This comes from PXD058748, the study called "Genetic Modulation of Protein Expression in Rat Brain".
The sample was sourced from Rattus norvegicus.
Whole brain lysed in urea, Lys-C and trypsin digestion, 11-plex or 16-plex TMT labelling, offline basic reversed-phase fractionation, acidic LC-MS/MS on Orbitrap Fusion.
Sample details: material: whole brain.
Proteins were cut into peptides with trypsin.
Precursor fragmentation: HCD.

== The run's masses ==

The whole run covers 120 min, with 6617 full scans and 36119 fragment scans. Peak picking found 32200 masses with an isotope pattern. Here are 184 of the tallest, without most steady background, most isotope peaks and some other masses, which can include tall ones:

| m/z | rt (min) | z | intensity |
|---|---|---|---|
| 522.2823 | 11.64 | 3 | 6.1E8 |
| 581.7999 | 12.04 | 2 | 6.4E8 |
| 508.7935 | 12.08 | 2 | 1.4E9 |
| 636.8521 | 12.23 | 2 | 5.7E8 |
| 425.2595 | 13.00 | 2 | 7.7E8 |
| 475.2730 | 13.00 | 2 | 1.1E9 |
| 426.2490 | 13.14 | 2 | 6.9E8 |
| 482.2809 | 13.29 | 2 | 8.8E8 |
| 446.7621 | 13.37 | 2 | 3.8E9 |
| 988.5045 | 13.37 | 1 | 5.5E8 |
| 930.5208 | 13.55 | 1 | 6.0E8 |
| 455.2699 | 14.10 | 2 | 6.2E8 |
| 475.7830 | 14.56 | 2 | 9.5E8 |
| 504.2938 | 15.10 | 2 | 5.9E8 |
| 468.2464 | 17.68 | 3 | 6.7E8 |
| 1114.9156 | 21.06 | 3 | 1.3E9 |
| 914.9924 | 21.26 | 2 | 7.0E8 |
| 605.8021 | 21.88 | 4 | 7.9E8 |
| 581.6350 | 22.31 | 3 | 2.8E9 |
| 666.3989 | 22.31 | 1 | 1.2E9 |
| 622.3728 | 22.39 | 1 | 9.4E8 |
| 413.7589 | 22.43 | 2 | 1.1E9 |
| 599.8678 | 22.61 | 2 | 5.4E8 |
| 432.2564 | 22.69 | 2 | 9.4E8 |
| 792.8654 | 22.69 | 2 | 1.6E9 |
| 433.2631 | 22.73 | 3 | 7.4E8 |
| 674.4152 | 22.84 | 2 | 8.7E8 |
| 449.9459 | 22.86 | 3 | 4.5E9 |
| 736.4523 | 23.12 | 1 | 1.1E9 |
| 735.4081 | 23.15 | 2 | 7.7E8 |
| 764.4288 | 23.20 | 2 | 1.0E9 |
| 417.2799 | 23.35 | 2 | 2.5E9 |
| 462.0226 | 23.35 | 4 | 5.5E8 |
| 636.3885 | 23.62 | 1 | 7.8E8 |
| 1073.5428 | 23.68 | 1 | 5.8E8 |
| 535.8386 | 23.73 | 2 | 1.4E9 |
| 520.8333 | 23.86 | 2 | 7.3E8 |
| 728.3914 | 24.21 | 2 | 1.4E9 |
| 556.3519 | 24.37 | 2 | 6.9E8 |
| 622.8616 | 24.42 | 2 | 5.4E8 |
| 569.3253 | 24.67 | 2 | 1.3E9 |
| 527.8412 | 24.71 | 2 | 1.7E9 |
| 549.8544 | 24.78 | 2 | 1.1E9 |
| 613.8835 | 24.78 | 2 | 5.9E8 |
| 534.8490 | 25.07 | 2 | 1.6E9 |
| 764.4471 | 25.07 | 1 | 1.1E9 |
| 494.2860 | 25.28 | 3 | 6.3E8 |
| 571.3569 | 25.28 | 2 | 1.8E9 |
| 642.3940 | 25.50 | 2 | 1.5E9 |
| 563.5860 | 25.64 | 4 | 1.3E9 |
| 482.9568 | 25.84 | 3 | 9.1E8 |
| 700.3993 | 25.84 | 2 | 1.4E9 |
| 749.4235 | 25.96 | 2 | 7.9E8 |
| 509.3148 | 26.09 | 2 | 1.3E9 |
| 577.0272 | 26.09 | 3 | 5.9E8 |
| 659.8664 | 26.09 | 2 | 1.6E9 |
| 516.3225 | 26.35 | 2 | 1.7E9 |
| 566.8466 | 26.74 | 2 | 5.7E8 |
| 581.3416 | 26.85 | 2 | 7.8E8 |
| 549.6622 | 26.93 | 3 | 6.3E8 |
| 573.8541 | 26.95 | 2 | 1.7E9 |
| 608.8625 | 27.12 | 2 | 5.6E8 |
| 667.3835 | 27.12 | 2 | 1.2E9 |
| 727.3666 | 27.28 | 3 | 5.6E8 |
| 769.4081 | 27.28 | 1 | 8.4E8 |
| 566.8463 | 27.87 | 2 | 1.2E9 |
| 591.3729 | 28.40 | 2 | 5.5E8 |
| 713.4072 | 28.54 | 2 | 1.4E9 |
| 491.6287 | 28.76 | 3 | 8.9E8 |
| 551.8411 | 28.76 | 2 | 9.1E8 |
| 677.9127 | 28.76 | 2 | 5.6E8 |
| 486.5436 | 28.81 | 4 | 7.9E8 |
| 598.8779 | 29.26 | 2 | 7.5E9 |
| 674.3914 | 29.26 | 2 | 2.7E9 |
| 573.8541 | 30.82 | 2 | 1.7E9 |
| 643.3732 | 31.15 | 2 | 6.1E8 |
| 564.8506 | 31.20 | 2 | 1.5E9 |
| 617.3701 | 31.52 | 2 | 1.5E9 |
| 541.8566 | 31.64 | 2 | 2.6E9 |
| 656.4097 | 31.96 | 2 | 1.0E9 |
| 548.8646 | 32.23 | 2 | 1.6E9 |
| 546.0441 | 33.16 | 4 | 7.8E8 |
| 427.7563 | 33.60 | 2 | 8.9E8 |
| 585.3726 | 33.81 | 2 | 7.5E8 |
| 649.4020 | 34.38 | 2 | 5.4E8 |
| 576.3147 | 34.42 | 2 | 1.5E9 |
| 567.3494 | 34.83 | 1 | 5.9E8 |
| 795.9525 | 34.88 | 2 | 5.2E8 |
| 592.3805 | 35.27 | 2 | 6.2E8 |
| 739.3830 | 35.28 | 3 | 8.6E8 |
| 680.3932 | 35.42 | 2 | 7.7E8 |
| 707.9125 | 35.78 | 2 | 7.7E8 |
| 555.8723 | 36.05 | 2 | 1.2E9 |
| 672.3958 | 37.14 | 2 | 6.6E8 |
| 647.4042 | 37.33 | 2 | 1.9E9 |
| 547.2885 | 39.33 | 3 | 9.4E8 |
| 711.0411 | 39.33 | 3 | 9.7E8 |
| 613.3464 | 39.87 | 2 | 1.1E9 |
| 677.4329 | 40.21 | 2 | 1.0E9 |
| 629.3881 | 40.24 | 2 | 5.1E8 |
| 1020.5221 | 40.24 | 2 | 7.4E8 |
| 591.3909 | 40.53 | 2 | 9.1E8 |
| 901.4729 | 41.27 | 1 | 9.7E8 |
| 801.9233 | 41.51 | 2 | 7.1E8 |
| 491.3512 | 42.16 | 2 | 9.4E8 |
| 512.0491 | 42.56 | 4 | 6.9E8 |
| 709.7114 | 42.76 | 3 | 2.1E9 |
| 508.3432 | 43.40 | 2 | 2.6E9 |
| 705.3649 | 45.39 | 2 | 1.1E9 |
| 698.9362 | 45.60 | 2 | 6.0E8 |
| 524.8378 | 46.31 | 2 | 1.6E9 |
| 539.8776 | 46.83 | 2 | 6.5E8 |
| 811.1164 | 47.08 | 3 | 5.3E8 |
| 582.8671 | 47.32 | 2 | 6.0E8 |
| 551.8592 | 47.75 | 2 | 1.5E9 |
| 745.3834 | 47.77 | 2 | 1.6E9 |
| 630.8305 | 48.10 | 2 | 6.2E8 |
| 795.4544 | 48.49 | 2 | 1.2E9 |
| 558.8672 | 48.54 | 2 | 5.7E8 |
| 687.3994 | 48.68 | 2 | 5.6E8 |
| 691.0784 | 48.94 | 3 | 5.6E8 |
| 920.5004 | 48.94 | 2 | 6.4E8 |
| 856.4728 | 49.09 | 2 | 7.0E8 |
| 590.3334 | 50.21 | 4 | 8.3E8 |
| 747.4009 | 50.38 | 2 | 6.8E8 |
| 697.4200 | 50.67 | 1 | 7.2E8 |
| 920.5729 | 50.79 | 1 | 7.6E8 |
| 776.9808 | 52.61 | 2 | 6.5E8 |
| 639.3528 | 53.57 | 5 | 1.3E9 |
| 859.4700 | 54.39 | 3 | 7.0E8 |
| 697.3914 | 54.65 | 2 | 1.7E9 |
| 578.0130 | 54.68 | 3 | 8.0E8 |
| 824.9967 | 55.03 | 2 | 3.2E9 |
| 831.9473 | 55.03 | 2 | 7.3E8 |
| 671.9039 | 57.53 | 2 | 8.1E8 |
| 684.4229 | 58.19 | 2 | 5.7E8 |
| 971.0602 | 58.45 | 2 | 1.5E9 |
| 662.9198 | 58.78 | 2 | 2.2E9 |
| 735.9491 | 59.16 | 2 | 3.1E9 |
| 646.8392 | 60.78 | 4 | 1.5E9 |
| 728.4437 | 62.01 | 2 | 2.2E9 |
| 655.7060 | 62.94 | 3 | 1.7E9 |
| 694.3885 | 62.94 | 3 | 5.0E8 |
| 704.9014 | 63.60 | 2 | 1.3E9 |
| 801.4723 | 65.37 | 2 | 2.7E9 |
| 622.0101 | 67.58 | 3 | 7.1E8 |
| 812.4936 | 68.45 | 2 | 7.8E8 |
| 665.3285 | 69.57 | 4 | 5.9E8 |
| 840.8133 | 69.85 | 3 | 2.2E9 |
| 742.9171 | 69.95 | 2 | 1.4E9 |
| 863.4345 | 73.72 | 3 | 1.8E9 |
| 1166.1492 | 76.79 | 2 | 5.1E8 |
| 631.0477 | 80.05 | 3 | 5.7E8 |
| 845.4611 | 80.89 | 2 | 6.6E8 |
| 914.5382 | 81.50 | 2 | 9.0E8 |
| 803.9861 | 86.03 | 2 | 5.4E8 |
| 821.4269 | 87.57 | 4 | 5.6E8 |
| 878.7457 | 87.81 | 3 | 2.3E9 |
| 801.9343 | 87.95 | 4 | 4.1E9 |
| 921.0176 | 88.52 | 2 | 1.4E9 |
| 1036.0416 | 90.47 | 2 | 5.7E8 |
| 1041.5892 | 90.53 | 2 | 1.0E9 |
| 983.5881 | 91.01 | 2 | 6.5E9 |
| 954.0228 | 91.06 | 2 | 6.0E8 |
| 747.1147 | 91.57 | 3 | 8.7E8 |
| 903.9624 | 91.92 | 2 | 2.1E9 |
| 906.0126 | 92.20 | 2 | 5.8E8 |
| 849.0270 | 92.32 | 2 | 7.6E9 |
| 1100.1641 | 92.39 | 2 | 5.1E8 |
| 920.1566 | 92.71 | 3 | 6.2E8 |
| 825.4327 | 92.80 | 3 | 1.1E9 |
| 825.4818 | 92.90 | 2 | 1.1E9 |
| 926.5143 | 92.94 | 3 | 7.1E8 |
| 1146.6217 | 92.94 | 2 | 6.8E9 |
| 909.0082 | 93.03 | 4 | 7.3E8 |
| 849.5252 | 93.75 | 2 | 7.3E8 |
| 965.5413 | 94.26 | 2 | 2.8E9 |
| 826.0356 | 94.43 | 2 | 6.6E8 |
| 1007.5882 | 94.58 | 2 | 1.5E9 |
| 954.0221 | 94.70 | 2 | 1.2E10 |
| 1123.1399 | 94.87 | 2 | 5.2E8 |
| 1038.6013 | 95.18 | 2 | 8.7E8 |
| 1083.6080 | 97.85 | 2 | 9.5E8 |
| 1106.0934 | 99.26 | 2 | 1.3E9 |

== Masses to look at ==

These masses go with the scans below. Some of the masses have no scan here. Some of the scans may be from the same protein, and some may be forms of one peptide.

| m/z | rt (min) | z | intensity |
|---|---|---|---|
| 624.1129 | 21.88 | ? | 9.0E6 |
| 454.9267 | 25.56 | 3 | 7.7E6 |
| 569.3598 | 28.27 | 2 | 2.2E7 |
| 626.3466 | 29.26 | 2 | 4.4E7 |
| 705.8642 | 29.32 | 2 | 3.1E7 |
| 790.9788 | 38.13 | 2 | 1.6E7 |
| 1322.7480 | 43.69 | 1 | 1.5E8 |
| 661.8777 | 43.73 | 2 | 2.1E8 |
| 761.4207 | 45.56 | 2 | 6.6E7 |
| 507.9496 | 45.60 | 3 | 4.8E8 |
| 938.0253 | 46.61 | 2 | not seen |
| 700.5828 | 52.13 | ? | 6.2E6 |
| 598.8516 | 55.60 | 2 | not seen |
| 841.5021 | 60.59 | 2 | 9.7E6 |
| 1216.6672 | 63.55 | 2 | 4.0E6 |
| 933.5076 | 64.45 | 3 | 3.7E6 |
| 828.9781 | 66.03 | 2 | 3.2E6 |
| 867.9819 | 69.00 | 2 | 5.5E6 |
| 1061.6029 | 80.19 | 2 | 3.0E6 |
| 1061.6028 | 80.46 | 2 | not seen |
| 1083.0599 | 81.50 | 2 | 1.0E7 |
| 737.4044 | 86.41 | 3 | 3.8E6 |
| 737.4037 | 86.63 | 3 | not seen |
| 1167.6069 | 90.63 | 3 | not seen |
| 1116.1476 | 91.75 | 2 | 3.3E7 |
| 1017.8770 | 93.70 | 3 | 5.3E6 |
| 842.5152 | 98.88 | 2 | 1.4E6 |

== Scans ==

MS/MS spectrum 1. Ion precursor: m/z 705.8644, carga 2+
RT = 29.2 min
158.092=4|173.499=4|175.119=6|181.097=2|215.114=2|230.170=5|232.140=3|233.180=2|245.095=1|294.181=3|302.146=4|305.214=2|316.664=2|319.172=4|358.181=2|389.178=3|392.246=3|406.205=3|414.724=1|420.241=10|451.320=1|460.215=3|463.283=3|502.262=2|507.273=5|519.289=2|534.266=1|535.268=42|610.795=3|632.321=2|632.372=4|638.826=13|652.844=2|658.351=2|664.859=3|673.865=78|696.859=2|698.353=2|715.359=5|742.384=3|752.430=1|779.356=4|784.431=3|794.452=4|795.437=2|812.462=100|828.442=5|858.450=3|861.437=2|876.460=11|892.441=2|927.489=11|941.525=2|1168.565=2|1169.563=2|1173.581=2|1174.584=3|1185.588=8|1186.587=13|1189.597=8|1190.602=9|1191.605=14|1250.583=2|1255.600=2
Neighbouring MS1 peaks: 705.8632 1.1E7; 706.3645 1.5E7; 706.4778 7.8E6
Marked peaks: {"175.119": "y1 +R", "232.140": "y2 +G", "319.172": "y3 +S", "406.205": "y4 +S", "519.289": "y5 +L", "632.372": "y6 +L", "876.460": "y8 +PM(ox)", "420.241": "b1 +(tmtpro)-D", "535.268": "b2 +D", "632.321": "b3 +P", "779.356": "b4 +M(ox)", "892.441": "b5 +L", "158.092": "y1-NH3", "215.114": "y2-NH3", "302.146": "y3-NH3", "389.178": "y4-NH3", "502.262": "y5-NH3", "812.462": "y8-CH4SO", "858.450": "y8-H2O", "927.489": "y9-CH4SO", "715.359": "b4-CH4SO", "828.442": "b5-CH4SO", "941.525": "b6-CH4SO", "392.246": "a1", "507.273": "a2", "673.865": "prec-CH4SO++", "696.859": "prec-H2O++", "358.181": "internal PM(ox)L", "305.214": "cleaved tag"}
First choice: (tmtpro)-DDPM(ox)LLSSGR - 99%

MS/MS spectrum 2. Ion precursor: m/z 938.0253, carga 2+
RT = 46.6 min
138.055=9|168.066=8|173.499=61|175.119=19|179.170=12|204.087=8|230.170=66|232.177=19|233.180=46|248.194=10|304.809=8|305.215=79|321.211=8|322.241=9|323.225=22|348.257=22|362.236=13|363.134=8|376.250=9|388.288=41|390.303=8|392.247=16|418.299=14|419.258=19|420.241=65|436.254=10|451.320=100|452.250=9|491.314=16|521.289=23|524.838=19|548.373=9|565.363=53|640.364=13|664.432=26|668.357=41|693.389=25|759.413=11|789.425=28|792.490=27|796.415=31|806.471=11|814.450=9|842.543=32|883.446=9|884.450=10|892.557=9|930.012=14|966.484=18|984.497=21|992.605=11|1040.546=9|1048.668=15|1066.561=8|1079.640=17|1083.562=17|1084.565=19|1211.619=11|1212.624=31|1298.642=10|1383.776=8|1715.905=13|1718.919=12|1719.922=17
Marked peaks: {"451.320": "y1 +K(tmtpro)", "565.363": "y2 +N", "664.432": "y3 +V", "792.490": "y4 +Q", "992.605": "y6 +TV", "1079.640": "y7 +S", "420.241": "b1 +(tmtpro)-D", "521.289": "b2 +T", "668.357": "b3 +F", "796.415": "b4 +Q", "883.446": "b5 +S", "984.497": "b6 +T", "1083.562": "b7 +V", "1211.619": "b8 +Q", "966.484": "b6-H2O", "392.247": "a1", "640.364": "a3", "305.215": "cleaved tag", "884.450": "b5 13C", "1084.565": "b7 13C"}
First choice: (tmtpro)-DTFQSTVQVNK(tmtpro) - 99%

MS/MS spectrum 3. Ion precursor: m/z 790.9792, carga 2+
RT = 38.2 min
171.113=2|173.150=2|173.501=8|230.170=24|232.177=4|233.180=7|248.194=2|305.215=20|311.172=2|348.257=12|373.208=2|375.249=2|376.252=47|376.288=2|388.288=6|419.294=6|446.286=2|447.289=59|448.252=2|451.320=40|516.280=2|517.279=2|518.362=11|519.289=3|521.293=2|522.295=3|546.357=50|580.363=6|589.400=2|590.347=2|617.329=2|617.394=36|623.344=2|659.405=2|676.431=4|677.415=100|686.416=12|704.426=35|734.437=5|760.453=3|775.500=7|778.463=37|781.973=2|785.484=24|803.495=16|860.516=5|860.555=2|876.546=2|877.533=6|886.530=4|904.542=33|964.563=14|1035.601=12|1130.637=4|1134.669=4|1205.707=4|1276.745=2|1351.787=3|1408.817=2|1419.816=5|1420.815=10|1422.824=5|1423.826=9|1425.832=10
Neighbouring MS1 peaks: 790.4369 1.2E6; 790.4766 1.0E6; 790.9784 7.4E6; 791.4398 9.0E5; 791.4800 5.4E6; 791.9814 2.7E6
Marked peaks: {"451.320": "y1 +K(tmtpro)", "580.363": "y2 +E", "677.415": "y3 +P", "778.463": "y4 +T", "877.533": "y5 +V", "964.563": "y6 +S", "1035.601": "y7 +A", "1134.669": "y8 +V", "1205.707": "y9 +A", "376.252": "b1 +(tmtpro)-A", "447.289": "b2 +A", "546.357": "b3 +V", "617.394": "b4 +A", "704.426": "b5 +S", "803.495": "b6 +V", "904.542": "b7 +T", "1130.637": "b9 +PE", "659.405": "y3-H2O", "760.453": "y4-H2O", "686.416": "b5-H2O", "785.484": "b6-H2O", "886.530": "b7-H2O", "348.257": "a1", "419.294": "a2", "518.362": "a3", "589.400": "a4", "676.431": "a5", "775.500": "a6", "876.546": "a7", "781.973": "prec-H2O++", "171.113": "internal AV", "305.215": "cleaved tag"}
First choice: (tmtpro)-AAVASVTPEK(tmtpro) - 99%

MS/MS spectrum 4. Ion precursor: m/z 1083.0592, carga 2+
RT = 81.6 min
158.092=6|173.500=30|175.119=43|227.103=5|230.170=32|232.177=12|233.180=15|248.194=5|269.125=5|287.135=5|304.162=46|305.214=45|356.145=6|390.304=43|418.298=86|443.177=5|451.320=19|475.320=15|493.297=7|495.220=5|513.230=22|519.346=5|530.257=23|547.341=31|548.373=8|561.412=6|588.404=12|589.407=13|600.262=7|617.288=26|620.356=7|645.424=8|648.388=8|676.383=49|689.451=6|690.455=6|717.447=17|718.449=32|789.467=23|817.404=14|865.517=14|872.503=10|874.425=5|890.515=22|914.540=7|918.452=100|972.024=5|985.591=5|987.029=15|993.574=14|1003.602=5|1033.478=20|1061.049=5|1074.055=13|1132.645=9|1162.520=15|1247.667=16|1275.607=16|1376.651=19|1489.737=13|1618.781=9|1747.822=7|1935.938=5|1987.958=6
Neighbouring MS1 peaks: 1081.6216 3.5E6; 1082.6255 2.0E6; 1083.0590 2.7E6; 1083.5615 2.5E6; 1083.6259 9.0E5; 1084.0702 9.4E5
Marked peaks: {"175.119": "y1 +R", "304.162": "y2 +E", "530.257": "y4 +PE", "617.288": "y5 +S", "817.404": "y7 +SI", "918.452": "y8 +T", "1033.478": "y9 +D", "1162.520": "y10 +E", "1275.607": "y11 +L", "1376.651": "y12 +T", "1489.737": "y13 +L", "1618.781": "y14 +E", "1747.822": "y15 +E", "418.298": "b1 +(tmtpro)-L", "547.341": "b2 +E", "676.383": "b3 +E", "789.467": "b4 +L", "890.515": "b5 +T", "1003.602": "b6 +L", "1132.645": "b7 +E", "1247.667": "b8 +D", "158.092": "y1-NH3", "287.135": "y2-NH3", "513.230": "y4-NH3", "600.262": "y5-NH3", "872.503": "b5-H2O", "985.591": "b6-H2O", "390.304": "a1", "519.346": "a2", "648.388": "a3", "1074.055": "prec-H2O++", "227.103": "internal PE", "356.145": "internal PEE", "443.177": "internal SPEE", "305.214": "cleaved tag"}
First choice: (tmtpro)-LEELTLEDTSISPEER - 99%

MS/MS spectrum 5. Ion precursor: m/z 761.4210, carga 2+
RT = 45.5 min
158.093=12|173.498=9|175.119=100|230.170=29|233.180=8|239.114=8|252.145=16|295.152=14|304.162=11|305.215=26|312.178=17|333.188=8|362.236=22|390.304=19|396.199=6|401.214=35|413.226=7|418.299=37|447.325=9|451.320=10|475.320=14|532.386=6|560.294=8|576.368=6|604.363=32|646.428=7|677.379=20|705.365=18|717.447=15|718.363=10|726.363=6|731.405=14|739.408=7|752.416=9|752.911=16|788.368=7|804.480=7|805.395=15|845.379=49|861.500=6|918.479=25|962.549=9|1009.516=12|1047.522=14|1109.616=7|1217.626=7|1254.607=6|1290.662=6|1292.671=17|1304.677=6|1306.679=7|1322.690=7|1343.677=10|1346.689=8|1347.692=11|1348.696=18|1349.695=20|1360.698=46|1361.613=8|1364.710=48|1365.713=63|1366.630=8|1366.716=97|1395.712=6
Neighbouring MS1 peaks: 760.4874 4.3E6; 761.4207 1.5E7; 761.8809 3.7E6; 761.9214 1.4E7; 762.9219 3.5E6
Marked peaks: {"175.119": "y1 +R", "312.178": "y2 +H", "413.226": "y3 +T", "560.294": "y4 +F", "718.363": "y6 +GT", "805.395": "y7 +S", "918.479": "y8 +I", "1047.522": "y9 +E", "362.236": "b1 +(tmtpro)-G", "475.320": "b2 +L", "604.363": "b3 +E", "717.447": "b4 +I", "804.480": "b5 +S", "861.500": "b6 +G", "962.549": "b7 +T", "1109.616": "b8 +F", "158.093": "y1-NH3", "295.152": "y2-NH3", "396.199": "y3-NH3", "788.368": "y7-NH3", "447.325": "a2", "576.368": "a3", "752.416": "prec-H2O++", "752.911": "prec-NH3++", "305.215": "cleaved tag"}
First choice: (tmtpro)-GLEISGTFTHR - 99%

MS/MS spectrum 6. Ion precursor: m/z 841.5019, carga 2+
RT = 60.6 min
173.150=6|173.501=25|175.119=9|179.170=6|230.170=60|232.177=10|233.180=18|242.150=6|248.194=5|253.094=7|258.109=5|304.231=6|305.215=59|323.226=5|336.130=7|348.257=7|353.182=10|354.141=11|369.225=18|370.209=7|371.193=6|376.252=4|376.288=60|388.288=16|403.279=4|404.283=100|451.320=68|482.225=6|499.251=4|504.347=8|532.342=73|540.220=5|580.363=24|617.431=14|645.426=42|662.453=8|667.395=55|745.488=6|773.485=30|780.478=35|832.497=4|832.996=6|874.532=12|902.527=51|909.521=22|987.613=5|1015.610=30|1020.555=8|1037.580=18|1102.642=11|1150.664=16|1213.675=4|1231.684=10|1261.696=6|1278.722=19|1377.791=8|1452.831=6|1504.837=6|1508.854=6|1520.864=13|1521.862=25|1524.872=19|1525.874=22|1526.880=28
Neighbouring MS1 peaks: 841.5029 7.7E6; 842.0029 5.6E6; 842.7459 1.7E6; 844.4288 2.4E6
Marked peaks: {"451.320": "y1 +K(tmtpro)", "580.363": "y2 +E", "667.395": "y3 +S", "780.478": "y4 +L", "909.521": "y5 +E", "1037.580": "y6 +Q", "1150.664": "y7 +L", "1278.722": "y8 +Q", "404.283": "b1 +(tmtpro)-V", "532.342": "b2 +Q", "645.426": "b3 +L", "773.485": "b4 +Q", "902.527": "b5 +E", "1015.610": "b6 +L", "1102.642": "b7 +S", "1231.684": "b8 +E", "1020.555": "y6-NH3", "1261.696": "y8-NH3", "1213.675": "b8-H2O", "376.288": "a1", "504.347": "a2", "617.431": "a3", "745.488": "a4", "874.532": "a5", "987.613": "a6", "832.497": "prec-H2O++", "832.996": "prec-NH3++", "242.150": "internal QL", "258.109": "internal QE", "353.182": "internal LQE-H2O", "370.209": "internal QLQ", "371.193": "internal LQE", "499.251": "internal QLQE", "305.215": "cleaved tag"}
First choice: (tmtpro)-VQLQELSEK(tmtpro) - 99%

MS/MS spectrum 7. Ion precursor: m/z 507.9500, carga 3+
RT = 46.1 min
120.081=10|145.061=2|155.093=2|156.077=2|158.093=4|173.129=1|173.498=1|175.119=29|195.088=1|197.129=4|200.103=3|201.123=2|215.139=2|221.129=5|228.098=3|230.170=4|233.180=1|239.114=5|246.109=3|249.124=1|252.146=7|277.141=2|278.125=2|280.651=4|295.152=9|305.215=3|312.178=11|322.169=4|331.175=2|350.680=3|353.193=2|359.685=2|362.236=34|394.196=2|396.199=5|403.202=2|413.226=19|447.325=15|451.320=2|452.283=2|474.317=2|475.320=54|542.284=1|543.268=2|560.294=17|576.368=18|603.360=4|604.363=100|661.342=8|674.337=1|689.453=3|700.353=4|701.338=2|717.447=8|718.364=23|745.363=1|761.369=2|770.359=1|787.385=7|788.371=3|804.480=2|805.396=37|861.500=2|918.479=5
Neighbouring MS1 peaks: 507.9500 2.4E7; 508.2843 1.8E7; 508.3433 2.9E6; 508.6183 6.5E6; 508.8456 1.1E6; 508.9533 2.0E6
The same neutral mass as scan 5, in a different charge state. The peaks in common include scan 5's b6, y1, y2, y3, y4, y6, y7 and y8.
Marked peaks: {"175.119": "y1 +R", "312.178": "y2 +H", "413.226": "y3 +T", "560.294": "y4 +F", "280.651": "y4++", "661.342": "y5 +T", "331.175": "y5++", "718.364": "y6 +G", "359.685": "y6++", "805.396": "y7 +S", "403.202": "y7++", "918.479": "y8 +I", "362.236": "b1 +(tmtpro)-G", "475.320": "b2 +L", "604.363": "b3 +E", "717.447": "b4 +I", "804.480": "b5 +S", "861.500": "b6 +G", "158.093": "y1-NH3", "295.152": "y2-NH3", "396.199": "y3-NH3", "542.284": "y4-H2O", "543.268": "y4-NH3", "322.169": "y5-H2O++", "700.353": "y6-H2O", "701.338": "y6-NH3", "350.680": "y6-H2O++", "787.385": "y7-H2O", "788.371": "y7-NH3", "394.196": "y7-H2O++", "447.325": "a2", "576.368": "a3", "689.453": "a4", "145.061": "internal SG", "173.129": "internal IS-CO", "201.123": "internal IS", "221.129": "internal TF-CO", "228.098": "internal SGT-H2O", "239.114": "internal TH", "246.109": "internal SGT", "249.124": "internal TF", "120.081": "imm. F", "305.215": "cleaved tag"}
First choice: (tmtpro)-GLEISGTFTHR - 99%

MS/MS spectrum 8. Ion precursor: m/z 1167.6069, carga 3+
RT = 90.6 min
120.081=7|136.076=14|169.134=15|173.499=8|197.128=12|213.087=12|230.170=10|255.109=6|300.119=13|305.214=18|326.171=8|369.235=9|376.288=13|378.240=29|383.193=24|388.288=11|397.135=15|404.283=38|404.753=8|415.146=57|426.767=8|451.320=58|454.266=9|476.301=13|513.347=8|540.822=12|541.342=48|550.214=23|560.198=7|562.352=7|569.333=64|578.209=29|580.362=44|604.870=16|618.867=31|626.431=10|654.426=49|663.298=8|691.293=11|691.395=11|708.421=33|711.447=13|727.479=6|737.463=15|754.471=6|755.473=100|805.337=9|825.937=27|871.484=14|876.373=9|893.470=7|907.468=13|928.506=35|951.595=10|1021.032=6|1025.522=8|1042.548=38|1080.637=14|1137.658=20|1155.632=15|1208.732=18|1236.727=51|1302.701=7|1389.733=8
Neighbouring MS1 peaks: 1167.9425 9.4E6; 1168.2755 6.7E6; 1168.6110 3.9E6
Marked peaks: {"451.320": "y1 +K(tmtpro)", "580.362": "y2 +E", "708.421": "y3 +Q", "871.484": "y4 +Y", "928.506": "y5 +G", "1042.548": "y6 +N", "1155.632": "y7 +I", "1302.701": "y8 +F", "1389.733": "y9 +S", "404.283": "b1 +(tmtpro)-V", "541.342": "b2 +H", "654.426": "b3 +L", "755.473": "b4 +T", "378.240": "b4++", "426.767": "b5++ +P", "951.595": "b6 +V", "476.301": "b6++", "1080.637": "b7 +E", "540.822": "b7++", "1137.658": "b8 +G", "569.333": "b8++", "1236.727": "b9 +V", "618.867": "b9++", "825.937": "b13++", "907.468": "b14++ +Y", "1021.032": "b16++ +IN", "562.352": "y2-H2O", "691.395": "y3-NH3", "1025.522": "y6-NH3", "737.463": "b4-H2O", "369.235": "b4-H2O++", "376.288": "a1", "513.347": "a2", "626.431": "a3", "727.479": "a4", "1208.732": "a9", "169.134": "internal PV-CO", "197.128": "internal PV", "213.087": "internal PD", "300.119": "internal PDS", "326.171": "internal PVE", "383.193": "internal PVEG", "415.146": "internal PDSD", "578.209": "internal PDSDY", "691.293": "internal PDSDYI", "120.081": "imm. F", "136.076": "imm. Y", "305.214": "cleaved tag"}
First choice: (tmtpro)-VHLTPVEGVPDSDYINASFINGYQEK(tmtpro) - 99%

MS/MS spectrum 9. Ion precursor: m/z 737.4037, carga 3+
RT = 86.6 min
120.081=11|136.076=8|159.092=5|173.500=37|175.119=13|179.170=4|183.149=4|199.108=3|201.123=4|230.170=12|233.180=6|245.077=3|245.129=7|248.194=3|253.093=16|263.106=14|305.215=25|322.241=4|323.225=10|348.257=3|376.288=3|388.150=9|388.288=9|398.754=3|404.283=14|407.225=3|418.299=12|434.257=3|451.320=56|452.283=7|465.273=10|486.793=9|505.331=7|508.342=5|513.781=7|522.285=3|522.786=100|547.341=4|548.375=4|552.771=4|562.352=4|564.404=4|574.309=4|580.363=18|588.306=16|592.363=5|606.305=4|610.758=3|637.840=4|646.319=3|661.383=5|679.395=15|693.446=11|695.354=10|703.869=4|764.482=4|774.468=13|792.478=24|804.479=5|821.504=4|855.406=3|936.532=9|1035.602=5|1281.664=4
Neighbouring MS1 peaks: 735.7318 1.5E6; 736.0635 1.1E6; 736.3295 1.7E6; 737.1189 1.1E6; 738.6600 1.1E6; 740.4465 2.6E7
Marked peaks: {"451.320": "y1 +K(tmtpro)", "580.363": "y2 +E", "693.446": "y3 +L", "821.504": "y4 +Q", "936.532": "y5 +D", "1035.602": "y6 +V", "1281.664": "y8 +DM", "404.283": "b1 +(tmtpro)-V", "505.331": "b2 +T", "592.363": "b3 +S", "679.395": "b4 +S", "792.478": "b5 +L", "465.273": "b6++ +H", "522.786": "b7++ +D", "588.306": "b8++ +M", "637.840": "b9++ +V", "695.354": "b10++ +D", "562.352": "y2-H2O", "804.479": "y4-NH3", "661.383": "b4-H2O", "774.468": "b5-H2O", "513.781": "b7-H2O++", "376.288": "a1", "764.482": "a5", "201.123": "internal SL", "253.093": "internal HD", "305.215": "cleaved tag"}
First choice: (tmtpro)-VTSSLHDMVDQLEK(tmtpro) - 99%

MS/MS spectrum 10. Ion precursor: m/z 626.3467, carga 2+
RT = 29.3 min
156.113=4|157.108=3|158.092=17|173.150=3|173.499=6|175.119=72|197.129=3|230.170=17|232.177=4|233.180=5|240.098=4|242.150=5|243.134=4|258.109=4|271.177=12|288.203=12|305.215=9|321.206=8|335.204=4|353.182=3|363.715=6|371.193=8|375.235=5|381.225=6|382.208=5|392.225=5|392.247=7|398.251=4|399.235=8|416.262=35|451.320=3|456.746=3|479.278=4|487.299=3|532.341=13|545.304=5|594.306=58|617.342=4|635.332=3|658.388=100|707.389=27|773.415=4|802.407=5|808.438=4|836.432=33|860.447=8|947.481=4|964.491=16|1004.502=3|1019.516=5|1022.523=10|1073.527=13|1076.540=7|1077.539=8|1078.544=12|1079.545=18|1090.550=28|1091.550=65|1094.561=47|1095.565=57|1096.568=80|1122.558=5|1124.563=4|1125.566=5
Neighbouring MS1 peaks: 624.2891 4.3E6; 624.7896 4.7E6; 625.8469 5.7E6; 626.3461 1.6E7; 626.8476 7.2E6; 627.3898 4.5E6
Marked peaks: {"175.119": "y1 +R", "288.203": "y2 +L", "416.262": "y3 +Q", "545.304": "y4 +E", "658.388": "y5 +L", "773.415": "y6 +D", "860.447": "y7 +S", "392.247": "b1 +(tmtpro)-S", "479.278": "b2 +S", "594.306": "b3 +D", "707.389": "b4 +L", "836.432": "b5 +E", "964.491": "b6 +Q", "157.108": "y1-H2O", "158.092": "y1-NH3", "271.177": "y2-NH3", "398.251": "y3-H2O", "399.235": "y3-NH3", "808.438": "a5", "617.342": "prec-H2O++", "240.098": "internal EQ-H2O", "242.150": "internal QL", "243.134": "internal LE", "258.109": "internal EQ", "353.182": "internal LEQ-H2O", "371.193": "internal LEQ", "305.215": "cleaved tag"}
First choice: (tmtpro)-SSDLEQLR - 99%

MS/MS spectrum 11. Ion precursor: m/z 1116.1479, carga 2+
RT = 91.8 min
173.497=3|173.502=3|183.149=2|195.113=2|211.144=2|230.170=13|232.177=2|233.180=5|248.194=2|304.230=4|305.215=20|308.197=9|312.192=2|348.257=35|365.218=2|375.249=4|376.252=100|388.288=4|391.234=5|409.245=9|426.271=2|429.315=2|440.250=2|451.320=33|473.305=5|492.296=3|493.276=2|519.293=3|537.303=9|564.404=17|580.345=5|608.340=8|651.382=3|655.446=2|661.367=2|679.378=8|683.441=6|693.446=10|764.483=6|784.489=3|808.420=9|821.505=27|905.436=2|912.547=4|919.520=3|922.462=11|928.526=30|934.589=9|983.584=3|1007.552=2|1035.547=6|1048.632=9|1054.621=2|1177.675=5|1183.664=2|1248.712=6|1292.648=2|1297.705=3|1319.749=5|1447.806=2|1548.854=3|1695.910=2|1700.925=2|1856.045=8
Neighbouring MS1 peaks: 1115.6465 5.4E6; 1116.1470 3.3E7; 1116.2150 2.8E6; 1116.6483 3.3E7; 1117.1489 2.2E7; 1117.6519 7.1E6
Marked peaks: {"451.320": "y1 +K(tmtpro)", "564.404": "y2 +L", "693.446": "y3 +E", "764.483": "y4 +A", "821.505": "y5 +G", "934.589": "y6 +I", "1048.632": "y7 +N", "1177.675": "y8 +E", "1248.712": "y9 +A", "1319.749": "y10 +A", "1447.806": "y11 +Q", "1548.854": "y12 +T", "1856.045": "y15 +PPL", "928.526": "y15++", "376.252": "b1 +(tmtpro)-A", "473.305": "b2 +P", "683.441": "b4 +PL", "784.489": "b5 +T", "912.547": "b6 +Q", "983.584": "b7 +A", "1054.621": "b8 +A", "1183.664": "b9 +E", "1297.705": "b10 +N", "919.520": "y15-H2O++", "348.257": "a1", "655.446": "a4", "183.149": "internal PL-CO", "195.113": "internal PP", "211.144": "internal PL", "308.197": "internal PPL", "312.192": "internal PLT", "409.245": "internal PPLT", "440.250": "internal PLTQ", "537.303": "internal PPLTQ", "608.340": "internal PPLTQA", "305.215": "cleaved tag"}
First choice: (tmtpro)-APPLTQAAENIGAELK(tmtpro) - 99%

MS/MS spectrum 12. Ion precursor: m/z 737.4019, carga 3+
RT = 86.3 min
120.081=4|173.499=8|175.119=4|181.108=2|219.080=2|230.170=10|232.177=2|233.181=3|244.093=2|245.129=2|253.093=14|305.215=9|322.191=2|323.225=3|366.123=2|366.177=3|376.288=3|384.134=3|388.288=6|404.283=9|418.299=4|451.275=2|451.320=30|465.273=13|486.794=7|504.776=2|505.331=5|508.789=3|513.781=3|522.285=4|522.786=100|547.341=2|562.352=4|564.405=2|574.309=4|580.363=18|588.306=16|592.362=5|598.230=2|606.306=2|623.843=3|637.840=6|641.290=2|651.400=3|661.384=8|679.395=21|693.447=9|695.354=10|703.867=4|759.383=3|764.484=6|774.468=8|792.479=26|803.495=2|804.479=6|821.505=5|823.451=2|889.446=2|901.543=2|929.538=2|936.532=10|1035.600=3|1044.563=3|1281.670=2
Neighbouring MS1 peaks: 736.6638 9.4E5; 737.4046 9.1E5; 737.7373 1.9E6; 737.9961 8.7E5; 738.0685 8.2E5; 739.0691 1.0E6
Same precursor as scan 9 and at about the same time. Recurring here: scan 9's b10++, y1, y2, y3, y4, y5, y6 and y8.
Marked peaks: {"451.320": "y1 +K(tmtpro)", "580.363": "y2 +E", "693.447": "y3 +L", "821.505": "y4 +Q", "936.532": "y5 +D", "1035.600": "y6 +V", "1281.670": "y8 +DM", "404.283": "b1 +(tmtpro)-V", "505.331": "b2 +T", "592.362": "b3 +S", "679.395": "b4 +S", "792.479": "b5 +L", "929.538": "b6 +H", "465.273": "b6++", "1044.563": "b7 +D", "522.786": "b7++", "588.306": "b8++ +M", "637.840": "b9++ +V", "695.354": "b10++ +D", "759.383": "b11++ +Q", "562.352": "y2-H2O", "803.495": "y4-H2O", "804.479": "y4-NH3", "661.384": "b4-H2O", "774.468": "b5-H2O", "513.781": "b7-H2O++", "376.288": "a1", "651.400": "a4", "764.484": "a5", "901.543": "a6", "244.093": "internal DQ", "253.093": "internal HD", "366.177": "internal LHD", "384.134": "internal HDM", "305.215": "cleaved tag"}
First choice: (tmtpro)-VTSSLHDMVDQLEK(tmtpro) - 99%

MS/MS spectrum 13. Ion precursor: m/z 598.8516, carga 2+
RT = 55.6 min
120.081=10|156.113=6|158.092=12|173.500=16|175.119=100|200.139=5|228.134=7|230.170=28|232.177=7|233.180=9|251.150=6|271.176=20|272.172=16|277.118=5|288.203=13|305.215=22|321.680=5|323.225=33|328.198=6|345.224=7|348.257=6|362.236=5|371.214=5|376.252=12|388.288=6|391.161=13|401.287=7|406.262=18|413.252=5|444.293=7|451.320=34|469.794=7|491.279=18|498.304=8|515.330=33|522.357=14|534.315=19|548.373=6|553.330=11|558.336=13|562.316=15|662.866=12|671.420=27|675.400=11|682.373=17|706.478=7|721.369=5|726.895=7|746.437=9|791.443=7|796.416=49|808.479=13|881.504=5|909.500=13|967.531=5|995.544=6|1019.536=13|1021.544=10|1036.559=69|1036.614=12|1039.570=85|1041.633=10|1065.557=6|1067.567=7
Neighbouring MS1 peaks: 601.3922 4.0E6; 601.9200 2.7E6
Marked peaks: {"175.119": "y1 +R", "288.203": "y2 +I", "401.287": "y3 +I", "515.330": "y4 +N", "791.443": "y6 +FE", "406.262": "b1 +(tmtpro)-T", "553.330": "b2 +F", "682.373": "b3 +E", "796.416": "b4 +N", "909.500": "b5 +I", "158.092": "y1-NH3", "271.176": "y2-NH3", "498.304": "y4-NH3", "881.504": "a5", "391.161": "internal FEN", "120.081": "imm. F", "305.215": "cleaved tag"}
First choice: (tmtpro)-TFENIIR - 99%

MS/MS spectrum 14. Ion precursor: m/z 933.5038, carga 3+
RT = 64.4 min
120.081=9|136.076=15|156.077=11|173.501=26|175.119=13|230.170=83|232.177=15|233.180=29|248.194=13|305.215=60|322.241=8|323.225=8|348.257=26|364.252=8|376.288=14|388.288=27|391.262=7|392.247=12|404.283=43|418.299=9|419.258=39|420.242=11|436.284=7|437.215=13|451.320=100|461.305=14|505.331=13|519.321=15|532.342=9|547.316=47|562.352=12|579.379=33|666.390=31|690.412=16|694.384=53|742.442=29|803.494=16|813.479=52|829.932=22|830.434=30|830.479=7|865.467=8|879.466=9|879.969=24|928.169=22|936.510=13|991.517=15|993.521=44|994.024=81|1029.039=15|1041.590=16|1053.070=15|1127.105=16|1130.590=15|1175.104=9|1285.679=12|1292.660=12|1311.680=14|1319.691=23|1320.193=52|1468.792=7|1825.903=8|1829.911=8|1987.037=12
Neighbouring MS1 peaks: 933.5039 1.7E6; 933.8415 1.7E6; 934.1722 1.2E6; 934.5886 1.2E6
Marked peaks: {"451.320": "y1 +K(tmtpro)", "579.379": "y2 +Q", "742.442": "y3 +Y", "813.479": "y4 +A", "1041.590": "y6 +LD", "1053.070": "y16++", "419.258": "b1 +(tmtpro)-N", "547.316": "b2 +Q", "694.384": "b3 +F", "991.517": "b6 +PAE", "829.932": "b12++", "879.466": "b13++ +V", "993.521": "b15++ +LD", "1029.039": "b16++ +A", "562.352": "y2-NH3", "1130.590": "b7-NH3", "391.262": "a1", "519.321": "a2", "666.390": "a3", "120.081": "imm. F", "136.076": "imm. Y", "305.215": "cleaved tag", "830.434": "b12++ 13C", "994.024": "b15++ 13C"}
First choice: (tmtpro)-NQFPAERPTAQNVLDAYQK(tmtpro) - 99%

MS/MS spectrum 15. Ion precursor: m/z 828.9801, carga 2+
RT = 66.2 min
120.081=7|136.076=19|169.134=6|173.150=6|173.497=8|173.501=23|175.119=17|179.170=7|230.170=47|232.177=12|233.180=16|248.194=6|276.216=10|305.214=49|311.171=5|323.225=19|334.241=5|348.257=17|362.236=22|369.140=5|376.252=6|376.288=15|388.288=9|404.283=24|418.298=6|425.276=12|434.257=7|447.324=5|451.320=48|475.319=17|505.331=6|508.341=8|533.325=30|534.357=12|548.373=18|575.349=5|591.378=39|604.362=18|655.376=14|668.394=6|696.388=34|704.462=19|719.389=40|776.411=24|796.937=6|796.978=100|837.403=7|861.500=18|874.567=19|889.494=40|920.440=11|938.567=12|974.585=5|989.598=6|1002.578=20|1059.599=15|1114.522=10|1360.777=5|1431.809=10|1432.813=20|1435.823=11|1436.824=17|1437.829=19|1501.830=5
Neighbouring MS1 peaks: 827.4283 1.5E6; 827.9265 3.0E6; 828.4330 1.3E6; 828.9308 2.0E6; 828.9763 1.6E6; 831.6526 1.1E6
Marked peaks: {"451.320": "y1 +K(tmtpro)", "655.376": "y3 +GM(ox)", "938.567": "y6 +GLL", "362.236": "b1 +(tmtpro)-G", "475.319": "b2 +L", "604.362": "b3 +E", "719.389": "b4 +D", "776.411": "b5 +G", "889.494": "b6 +L", "1002.578": "b7 +L", "1059.599": "b8 +G", "534.357": "y2-CH4SO", "591.378": "y3-CH4SO", "704.462": "y4-CH4SO", "874.567": "y6-CH4SO", "989.598": "y7-CH4SO", "334.241": "a1", "447.324": "a2", "861.500": "a6", "974.585": "a7", "796.978": "prec-CH4SO++", "305.214": "cleaved tag"}
First choice: (tmtpro)-GLEDGLLGM(ox)K(tmtpro) - 99%

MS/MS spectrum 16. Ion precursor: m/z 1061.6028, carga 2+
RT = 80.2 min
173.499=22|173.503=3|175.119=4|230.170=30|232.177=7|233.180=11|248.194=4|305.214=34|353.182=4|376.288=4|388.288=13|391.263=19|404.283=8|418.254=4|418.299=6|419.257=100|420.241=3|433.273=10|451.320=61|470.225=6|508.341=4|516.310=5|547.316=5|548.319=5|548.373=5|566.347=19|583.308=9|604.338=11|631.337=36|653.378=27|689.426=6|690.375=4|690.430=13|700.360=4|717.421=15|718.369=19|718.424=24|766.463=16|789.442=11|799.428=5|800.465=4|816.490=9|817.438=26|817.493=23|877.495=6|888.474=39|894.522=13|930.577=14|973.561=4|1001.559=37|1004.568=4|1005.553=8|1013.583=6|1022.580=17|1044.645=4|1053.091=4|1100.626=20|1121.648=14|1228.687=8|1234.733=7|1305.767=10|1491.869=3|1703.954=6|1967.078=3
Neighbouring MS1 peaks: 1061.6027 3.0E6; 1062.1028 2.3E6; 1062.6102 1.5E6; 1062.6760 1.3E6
Marked peaks: {"451.320": "y1 +K(tmtpro)", "566.347": "y2 +D", "653.378": "y3 +S", "766.463": "y4 +L", "894.522": "y5 +Q", "1022.580": "y6 +Q", "1121.648": "y7 +V", "1234.733": "y8 +L", "1305.767": "y9 +A", "1491.869": "y11 +SV", "1703.954": "y13 +PD", "419.257": "b1 +(tmtpro)-N", "516.310": "b2 +P", "631.337": "b3 +D", "718.369": "b4 +S", "817.438": "b5 +V", "888.474": "b6 +A", "1001.559": "b7 +L", "1100.626": "b8 +V", "1228.687": "b9 +Q", "877.495": "y5-NH3", "1004.568": "y6-H2O", "1005.553": "y6-NH3", "700.360": "b4-H2O", "799.428": "b5-H2O", "391.263": "a1", "690.375": "a4", "789.442": "a5", "973.561": "a7", "1053.091": "prec-NH3++", "470.225": "internal PDSVA", "583.308": "internal PDSVAL", "305.214": "cleaved tag"}
First choice: (tmtpro)-NPDSVALVQQLSDK(tmtpro) - 99%

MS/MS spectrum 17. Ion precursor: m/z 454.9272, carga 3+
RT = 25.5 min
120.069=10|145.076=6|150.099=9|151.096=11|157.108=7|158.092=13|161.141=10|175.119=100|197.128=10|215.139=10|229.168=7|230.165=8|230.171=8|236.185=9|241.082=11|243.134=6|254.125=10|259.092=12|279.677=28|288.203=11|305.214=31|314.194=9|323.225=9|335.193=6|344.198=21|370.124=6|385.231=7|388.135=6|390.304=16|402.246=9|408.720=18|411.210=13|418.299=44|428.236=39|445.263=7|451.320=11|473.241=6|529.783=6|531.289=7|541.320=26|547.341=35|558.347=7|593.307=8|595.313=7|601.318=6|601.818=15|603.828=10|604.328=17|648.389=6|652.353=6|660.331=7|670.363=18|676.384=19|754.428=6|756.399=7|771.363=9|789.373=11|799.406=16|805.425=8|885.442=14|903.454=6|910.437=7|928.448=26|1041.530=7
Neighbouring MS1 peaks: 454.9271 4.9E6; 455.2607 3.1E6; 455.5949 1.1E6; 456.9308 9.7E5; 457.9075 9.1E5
Marked peaks: {"175.119": "y1 +R", "445.263": "y3 +NR", "558.347": "y4 +I", "279.677": "y4++", "344.198": "y5++ +E", "408.720": "y6++ +E", "473.241": "y7++ +E", "418.299": "b1 +(tmtpro)-L", "547.341": "b2 +E", "676.384": "b3 +E", "805.425": "b4 +E", "157.108": "y1-H2O", "158.092": "y1-NH3", "314.194": "y2-NH3", "428.236": "y3-NH3", "541.320": "y4-NH3", "670.363": "y5-NH3", "335.193": "y5-H2O++", "799.406": "y6-NH3", "928.448": "y7-NH3", "390.304": "a1", "648.389": "a3", "215.139": "internal EI-CO", "241.082": "internal EE-H2O", "243.134": "internal EI", "259.092": "internal EE", "370.124": "internal EEE-H2O", "388.135": "internal EEE", "305.214": "cleaved tag"}
First choice: (tmtpro)-LEEEINRR - 99%

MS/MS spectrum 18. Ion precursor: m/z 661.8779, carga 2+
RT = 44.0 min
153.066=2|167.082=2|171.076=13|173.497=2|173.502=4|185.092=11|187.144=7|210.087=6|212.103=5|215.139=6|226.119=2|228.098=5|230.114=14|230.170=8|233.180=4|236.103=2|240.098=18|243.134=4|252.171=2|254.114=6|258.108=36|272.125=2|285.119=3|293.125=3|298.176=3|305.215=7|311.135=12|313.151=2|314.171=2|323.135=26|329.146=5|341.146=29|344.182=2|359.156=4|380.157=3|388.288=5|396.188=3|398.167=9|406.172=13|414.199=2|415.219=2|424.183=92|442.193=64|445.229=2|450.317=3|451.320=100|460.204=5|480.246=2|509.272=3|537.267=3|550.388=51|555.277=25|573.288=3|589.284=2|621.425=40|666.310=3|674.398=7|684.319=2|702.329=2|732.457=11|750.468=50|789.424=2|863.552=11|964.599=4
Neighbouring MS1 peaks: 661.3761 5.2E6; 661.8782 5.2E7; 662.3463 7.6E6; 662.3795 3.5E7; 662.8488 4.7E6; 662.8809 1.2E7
Marked peaks: {"451.320": "y1 +K(tmtpro)", "550.388": "y2 +V", "621.425": "y3 +A", "750.468": "y4 +E", "863.552": "y5 +I", "964.599": "y6 +T", "171.076": "b2 +(ac)-AG", "258.108": "b3 +S", "359.156": "b4 +T", "460.204": "b5 +T", "573.288": "b6 +I", "702.329": "b7 +E", "732.457": "y4-H2O", "153.066": "b2-H2O", "240.098": "b3-H2O", "341.146": "b4-H2O", "442.193": "b5-H2O", "555.277": "b6-H2O", "684.319": "b7-H2O", "230.114": "a3", "187.144": "internal TI-CO", "215.139": "internal TI", "243.134": "internal IE", "314.171": "internal IEA", "344.182": "internal TIE", "415.219": "internal TIEA", "445.229": "internal TTIE", "305.215": "cleaved tag"}
First choice: (ac)-AGSTTIEAVK(tmtpro) - 99%

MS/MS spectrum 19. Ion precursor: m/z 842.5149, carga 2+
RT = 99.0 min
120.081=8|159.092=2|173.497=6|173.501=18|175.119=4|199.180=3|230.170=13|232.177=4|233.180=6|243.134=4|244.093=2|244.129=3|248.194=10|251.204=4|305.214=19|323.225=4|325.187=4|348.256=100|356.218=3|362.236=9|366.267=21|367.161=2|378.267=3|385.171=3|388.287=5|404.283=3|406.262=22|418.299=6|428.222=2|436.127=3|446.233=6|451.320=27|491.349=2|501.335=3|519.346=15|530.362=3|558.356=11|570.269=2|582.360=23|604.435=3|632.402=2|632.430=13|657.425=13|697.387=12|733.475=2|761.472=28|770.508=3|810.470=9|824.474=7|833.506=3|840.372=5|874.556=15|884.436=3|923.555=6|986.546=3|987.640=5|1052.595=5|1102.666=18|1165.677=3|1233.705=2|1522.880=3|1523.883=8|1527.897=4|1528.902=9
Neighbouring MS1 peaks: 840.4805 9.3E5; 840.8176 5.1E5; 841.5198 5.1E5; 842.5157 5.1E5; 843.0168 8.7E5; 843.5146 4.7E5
Marked peaks: {"451.320": "y1 +K(tmtpro)", "582.360": "y2 +M", "697.387": "y3 +D", "810.470": "y4 +L", "923.555": "y5 +L", "1052.595": "y6 +E", "1165.677": "y7 +L", "406.262": "b1 +(tmtpro)-T", "519.346": "b2 +L", "632.430": "b3 +L", "761.472": "b4 +E", "874.556": "b5 +L", "987.640": "b6 +L", "1102.666": "b7 +D", "1233.705": "b8 +M", "501.335": "b2-H2O", "378.267": "a1", "491.349": "a2", "604.435": "a3", "733.475": "a4", "833.506": "prec-H2O++", "356.218": "internal LLE", "305.214": "cleaved tag"}
First choice: (tmtpro)-TLLELLDMK(tmtpro) - 99%

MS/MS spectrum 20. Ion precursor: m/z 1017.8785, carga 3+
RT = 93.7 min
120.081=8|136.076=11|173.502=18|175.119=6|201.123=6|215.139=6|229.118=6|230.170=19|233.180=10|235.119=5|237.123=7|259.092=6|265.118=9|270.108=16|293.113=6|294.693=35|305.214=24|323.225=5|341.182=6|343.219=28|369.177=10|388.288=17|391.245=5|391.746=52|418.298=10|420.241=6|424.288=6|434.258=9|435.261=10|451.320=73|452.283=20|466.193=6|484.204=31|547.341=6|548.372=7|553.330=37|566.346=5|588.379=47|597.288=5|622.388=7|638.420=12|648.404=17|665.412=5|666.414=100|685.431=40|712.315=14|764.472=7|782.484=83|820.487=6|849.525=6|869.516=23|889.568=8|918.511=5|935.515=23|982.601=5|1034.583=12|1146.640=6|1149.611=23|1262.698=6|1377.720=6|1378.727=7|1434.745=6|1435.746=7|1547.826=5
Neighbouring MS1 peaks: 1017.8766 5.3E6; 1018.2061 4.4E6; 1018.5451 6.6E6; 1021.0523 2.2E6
Marked peaks: {"451.320": "y1 +K(tmtpro)", "588.379": "y2 +H", "294.693": "y2++", "685.431": "y3 +P", "343.219": "y3++", "782.484": "y4 +P", "391.746": "y4++", "869.516": "y5 +S", "435.261": "y5++", "982.601": "y6 +L", "452.283": "b1 +(tmtpro)-F", "553.330": "b2 +T", "666.414": "b3 +L", "820.487": "b5 +PG", "935.515": "b6 +D", "1034.583": "b7 +V", "1149.611": "b8 +D", "1262.698": "b9 +L", "1377.720": "b10 +D", "1434.745": "b11 +G", "1547.826": "b12 +I", "764.472": "y4-H2O", "648.404": "b3-H2O", "424.288": "a1", "638.420": "a3", "201.123": "internal LS", "215.139": "internal TL", "229.118": "internal DL", "235.119": "internal PH", "237.123": "internal TY-CO", "259.092": "internal EE", "265.118": "internal TY", "270.108": "internal PGD", "293.113": "internal YE", "369.177": "internal PGDV", "484.204": "internal PGDVD", "597.288": "internal PGDVDL", "120.081": "imm. F", "136.076": "imm. Y", "305.214": "cleaved tag", "1378.727": "b10 13C", "1435.746": "b11 13C"}
First choice: (tmtpro)-FTLPGDVDLDGITYEELSPPHK(tmtpro) - 99%

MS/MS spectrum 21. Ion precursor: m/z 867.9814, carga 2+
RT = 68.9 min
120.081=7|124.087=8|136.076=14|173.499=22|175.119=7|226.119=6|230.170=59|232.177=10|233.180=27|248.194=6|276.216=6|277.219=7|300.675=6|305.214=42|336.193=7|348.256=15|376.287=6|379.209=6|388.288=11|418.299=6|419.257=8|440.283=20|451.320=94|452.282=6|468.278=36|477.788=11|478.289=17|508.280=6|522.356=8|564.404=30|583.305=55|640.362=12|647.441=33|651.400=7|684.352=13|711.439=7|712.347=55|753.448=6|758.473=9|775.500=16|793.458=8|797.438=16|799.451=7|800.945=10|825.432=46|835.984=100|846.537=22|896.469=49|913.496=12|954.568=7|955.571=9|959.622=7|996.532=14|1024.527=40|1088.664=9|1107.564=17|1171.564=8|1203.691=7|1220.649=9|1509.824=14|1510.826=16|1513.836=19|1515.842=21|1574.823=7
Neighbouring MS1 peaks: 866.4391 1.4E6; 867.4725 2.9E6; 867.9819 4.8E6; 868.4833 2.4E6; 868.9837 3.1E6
Marked peaks: {"451.320": "y1 +K(tmtpro)", "564.404": "y2 +L", "711.439": "y3 +M(ox)", "468.278": "b1 +(tmtpro)-Y", "583.305": "b2 +D", "712.347": "b3 +E", "825.432": "b4 +L", "896.469": "b5 +A", "1024.527": "b6 +Q", "1171.564": "b7 +M(ox)", "647.441": "y3-CH4SO", "775.500": "y4-CH4SO", "846.537": "y5-CH4SO", "959.622": "y6-CH4SO", "1088.664": "y7-CH4SO", "1203.691": "y8-CH4SO", "1107.564": "b7-CH4SO", "1220.649": "b8-CH4SO", "440.283": "a1", "684.352": "a3", "797.438": "a4", "996.532": "a6", "835.984": "prec-CH4SO++", "136.076": "imm. Y", "305.214": "cleaved tag"}
First choice: (tmtpro)-YDELAQM(ox)LK(tmtpro) - 99%

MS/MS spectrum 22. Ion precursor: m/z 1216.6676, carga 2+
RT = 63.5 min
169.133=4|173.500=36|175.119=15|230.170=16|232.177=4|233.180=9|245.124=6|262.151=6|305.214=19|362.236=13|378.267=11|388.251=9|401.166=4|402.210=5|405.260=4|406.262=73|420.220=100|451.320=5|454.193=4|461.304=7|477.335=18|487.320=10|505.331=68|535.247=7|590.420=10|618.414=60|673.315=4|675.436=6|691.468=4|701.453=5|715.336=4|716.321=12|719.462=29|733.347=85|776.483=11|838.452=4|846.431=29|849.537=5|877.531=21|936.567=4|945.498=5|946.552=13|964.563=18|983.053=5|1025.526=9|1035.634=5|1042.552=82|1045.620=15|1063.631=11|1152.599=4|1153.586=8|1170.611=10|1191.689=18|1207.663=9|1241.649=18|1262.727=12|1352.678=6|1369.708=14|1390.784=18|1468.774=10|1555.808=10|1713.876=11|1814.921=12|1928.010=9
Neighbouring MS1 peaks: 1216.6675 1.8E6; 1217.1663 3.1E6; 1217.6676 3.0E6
Marked peaks: {"175.119": "y1 +R", "262.151": "y2 +S", "420.220": "y4 +SA", "535.247": "y5 +D", "733.347": "y7 +PT", "846.431": "y8 +L", "945.498": "y9 +V", "1042.552": "y10 +P", "1170.611": "y11 +Q", "1241.649": "y12 +A", "1369.708": "y13 +Q", "1468.774": "y14 +V", "1555.808": "y15 +S", "1713.876": "y17 +GT", "1814.921": "y18 +T", "1928.010": "y19 +L", "406.262": "b1 +(tmtpro)-T", "505.331": "b2 +V", "618.414": "b3 +L", "719.462": "b4 +T", "776.483": "b5 +G", "877.531": "b6 +T", "964.563": "b7 +S", "1063.631": "b8 +V", "1191.689": "b9 +Q", "1262.727": "b10 +A", "1390.784": "b11 +Q", "245.124": "y2-NH3", "402.210": "y4-H2O", "715.336": "y7-H2O", "716.321": "y7-NH3", "1025.526": "y10-NH3", "1152.599": "y11-H2O", "1153.586": "y11-NH3", "1352.678": "y13-NH3", "487.320": "b2-H2O", "701.453": "b4-H2O", "946.552": "b7-H2O", "1045.620": "b8-H2O", "378.267": "a1", "477.335": "a2", "590.420": "a3", "691.468": "a4", "849.537": "a6", "936.567": "a7", "1035.634": "a8", "1207.663": "prec-H2O++", "401.166": "internal PTDS", "305.214": "cleaved tag"}
First choice: (tmtpro)-TVLTGTSVQAQPVLPTDSASR - 99%

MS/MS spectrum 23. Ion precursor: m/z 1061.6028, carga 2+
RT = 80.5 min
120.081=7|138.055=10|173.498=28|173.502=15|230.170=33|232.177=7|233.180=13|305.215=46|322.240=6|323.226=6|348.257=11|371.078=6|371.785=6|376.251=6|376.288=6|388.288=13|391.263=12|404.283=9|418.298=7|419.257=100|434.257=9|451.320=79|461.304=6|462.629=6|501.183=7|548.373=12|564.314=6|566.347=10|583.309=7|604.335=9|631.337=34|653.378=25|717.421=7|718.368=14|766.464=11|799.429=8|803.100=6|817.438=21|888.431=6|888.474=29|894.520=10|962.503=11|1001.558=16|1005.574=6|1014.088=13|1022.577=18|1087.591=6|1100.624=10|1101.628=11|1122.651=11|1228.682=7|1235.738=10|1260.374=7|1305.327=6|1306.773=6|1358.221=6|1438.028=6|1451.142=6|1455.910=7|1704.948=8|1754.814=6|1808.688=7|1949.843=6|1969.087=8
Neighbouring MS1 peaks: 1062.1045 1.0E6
The same precursor as scan 16 and at about the same time. Shared peaks include scan 16's b8, b9, y1, y2, y3, y4, y5 and y6.
Marked peaks: {"451.320": "y1 +K(tmtpro)", "566.347": "y2 +D", "653.378": "y3 +S", "766.464": "y4 +L", "894.520": "y5 +Q", "1022.577": "y6 +Q", "419.257": "b1 +(tmtpro)-N", "631.337": "b3 +PD", "718.368": "b4 +S", "817.438": "b5 +V", "888.474": "b6 +A", "1001.558": "b7 +L", "1100.624": "b8 +V", "1228.682": "b9 +Q", "799.429": "b5-H2O", "391.263": "a1", "583.309": "internal PDSVAL", "305.215": "cleaved tag", "1101.628": "b8 13C"}
First choice: (tmtpro)-NPDSVALVQQLSDK(tmtpro) - 99%

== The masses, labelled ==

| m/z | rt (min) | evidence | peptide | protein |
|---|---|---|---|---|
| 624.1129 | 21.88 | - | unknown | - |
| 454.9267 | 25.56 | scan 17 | (tmtpro)-LEEEINRR | Ptpra |
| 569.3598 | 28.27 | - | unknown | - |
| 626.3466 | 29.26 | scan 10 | (tmtpro)-SSDLEQLR | Slc30a9 |
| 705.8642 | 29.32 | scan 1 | (tmtpro)-DDPM(ox)LLSSGR | Pcmt1 |
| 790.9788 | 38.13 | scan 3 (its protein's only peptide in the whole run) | (tmtpro)-AAVASVTPEK(tmtpro) | Arhgef2 (rests on one peptide) |
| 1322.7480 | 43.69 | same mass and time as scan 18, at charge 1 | (ac)-AGSTTIEAVK(tmtpro) | RCG62531, isoform CRA_d (A6J6J9) |
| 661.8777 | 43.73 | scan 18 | (ac)-AGSTTIEAVK(tmtpro) | RCG62531, isoform CRA_d (A6J6J9) |
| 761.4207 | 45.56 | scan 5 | (tmtpro)-GLEISGTFTHR | Ap2b1 |
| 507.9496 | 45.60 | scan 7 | (tmtpro)-GLEISGTFTHR | Ap2b1 |
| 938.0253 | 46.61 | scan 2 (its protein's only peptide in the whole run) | (tmtpro)-DTFQSTVQVNK(tmtpro) | Mtmr14 (rests on one peptide) |
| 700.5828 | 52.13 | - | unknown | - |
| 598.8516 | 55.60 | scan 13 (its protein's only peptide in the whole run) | (tmtpro)-TFENIIR | Mx2 (or a close relative) (rests on one peptide) |
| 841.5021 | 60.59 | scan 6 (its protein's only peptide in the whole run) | (tmtpro)-VQLQELSEK(tmtpro) | Optn (rests on one peptide) |
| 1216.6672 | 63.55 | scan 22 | (tmtpro)-TVLTGTSVQAQPVLPTDSASR | Bcan |
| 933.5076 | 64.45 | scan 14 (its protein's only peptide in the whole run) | (tmtpro)-NQFPAERPTAQNVLDAYQK(tmtpro) | Pomk (rests on one peptide) |
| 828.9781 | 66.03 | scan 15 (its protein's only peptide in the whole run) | (tmtpro)-GLEDGLLGM(ox)K(tmtpro) | Fkbp15 (rests on one peptide) |
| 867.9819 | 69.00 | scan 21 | (tmtpro)-YDELAQM(ox)LK(tmtpro) | Mgll |
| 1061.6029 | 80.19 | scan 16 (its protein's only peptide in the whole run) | (tmtpro)-NPDSVALVQQLSDK(tmtpro) | Samd9 (rests on one peptide) |
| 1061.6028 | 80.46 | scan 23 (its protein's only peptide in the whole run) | (tmtpro)-NPDSVALVQQLSDK(tmtpro) | Samd9 (rests on one peptide) |
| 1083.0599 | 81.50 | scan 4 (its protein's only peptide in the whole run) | (tmtpro)-LEELTLEDTSISPEER | Naa25 (rests on one peptide) |
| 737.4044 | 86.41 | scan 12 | (tmtpro)-VTSSLHDMVDQLEK(tmtpro) | Nbas |
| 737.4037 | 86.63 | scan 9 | (tmtpro)-VTSSLHDMVDQLEK(tmtpro) | Nbas |
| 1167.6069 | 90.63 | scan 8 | (tmtpro)-VHLTPVEGVPDSDYINASFINGYQEK(tmtpro) | Ptpra |
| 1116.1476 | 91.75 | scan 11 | (tmtpro)-APPLTQAAENIGAELK(tmtpro) | Slc30a9 |
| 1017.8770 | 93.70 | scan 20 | (tmtpro)-FTLPGDVDLDGITYEELSPPHK(tmtpro) | Nbas |
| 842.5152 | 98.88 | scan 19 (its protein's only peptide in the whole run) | (tmtpro)-TLLELLDMK(tmtpro) | Uckl1 (rests on one peptide) |

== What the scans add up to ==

- Scans 8 and 17: 2 peptides of Receptor-type tyrosine-protein phosphatase alpha (Ptpra, Q03348). These scans cover residues 220-227 and 276-301 of its 796 residues.
- Scans 9, 12 and 20: 2 peptides of NBAS subunit of NRZ tethering complex (Nbas, F1M0U5). These scans cover residues 661-682 and 1063-1076 of its 2393 residues.
- Scans 10 and 11: 2 peptides of Proton-coupled zinc antiporter SLC30A9, mitochondrial (Slc30a9, A0A8I5ZUD8). These scans cover residues 84-99 and 143-150 of its 567 residues.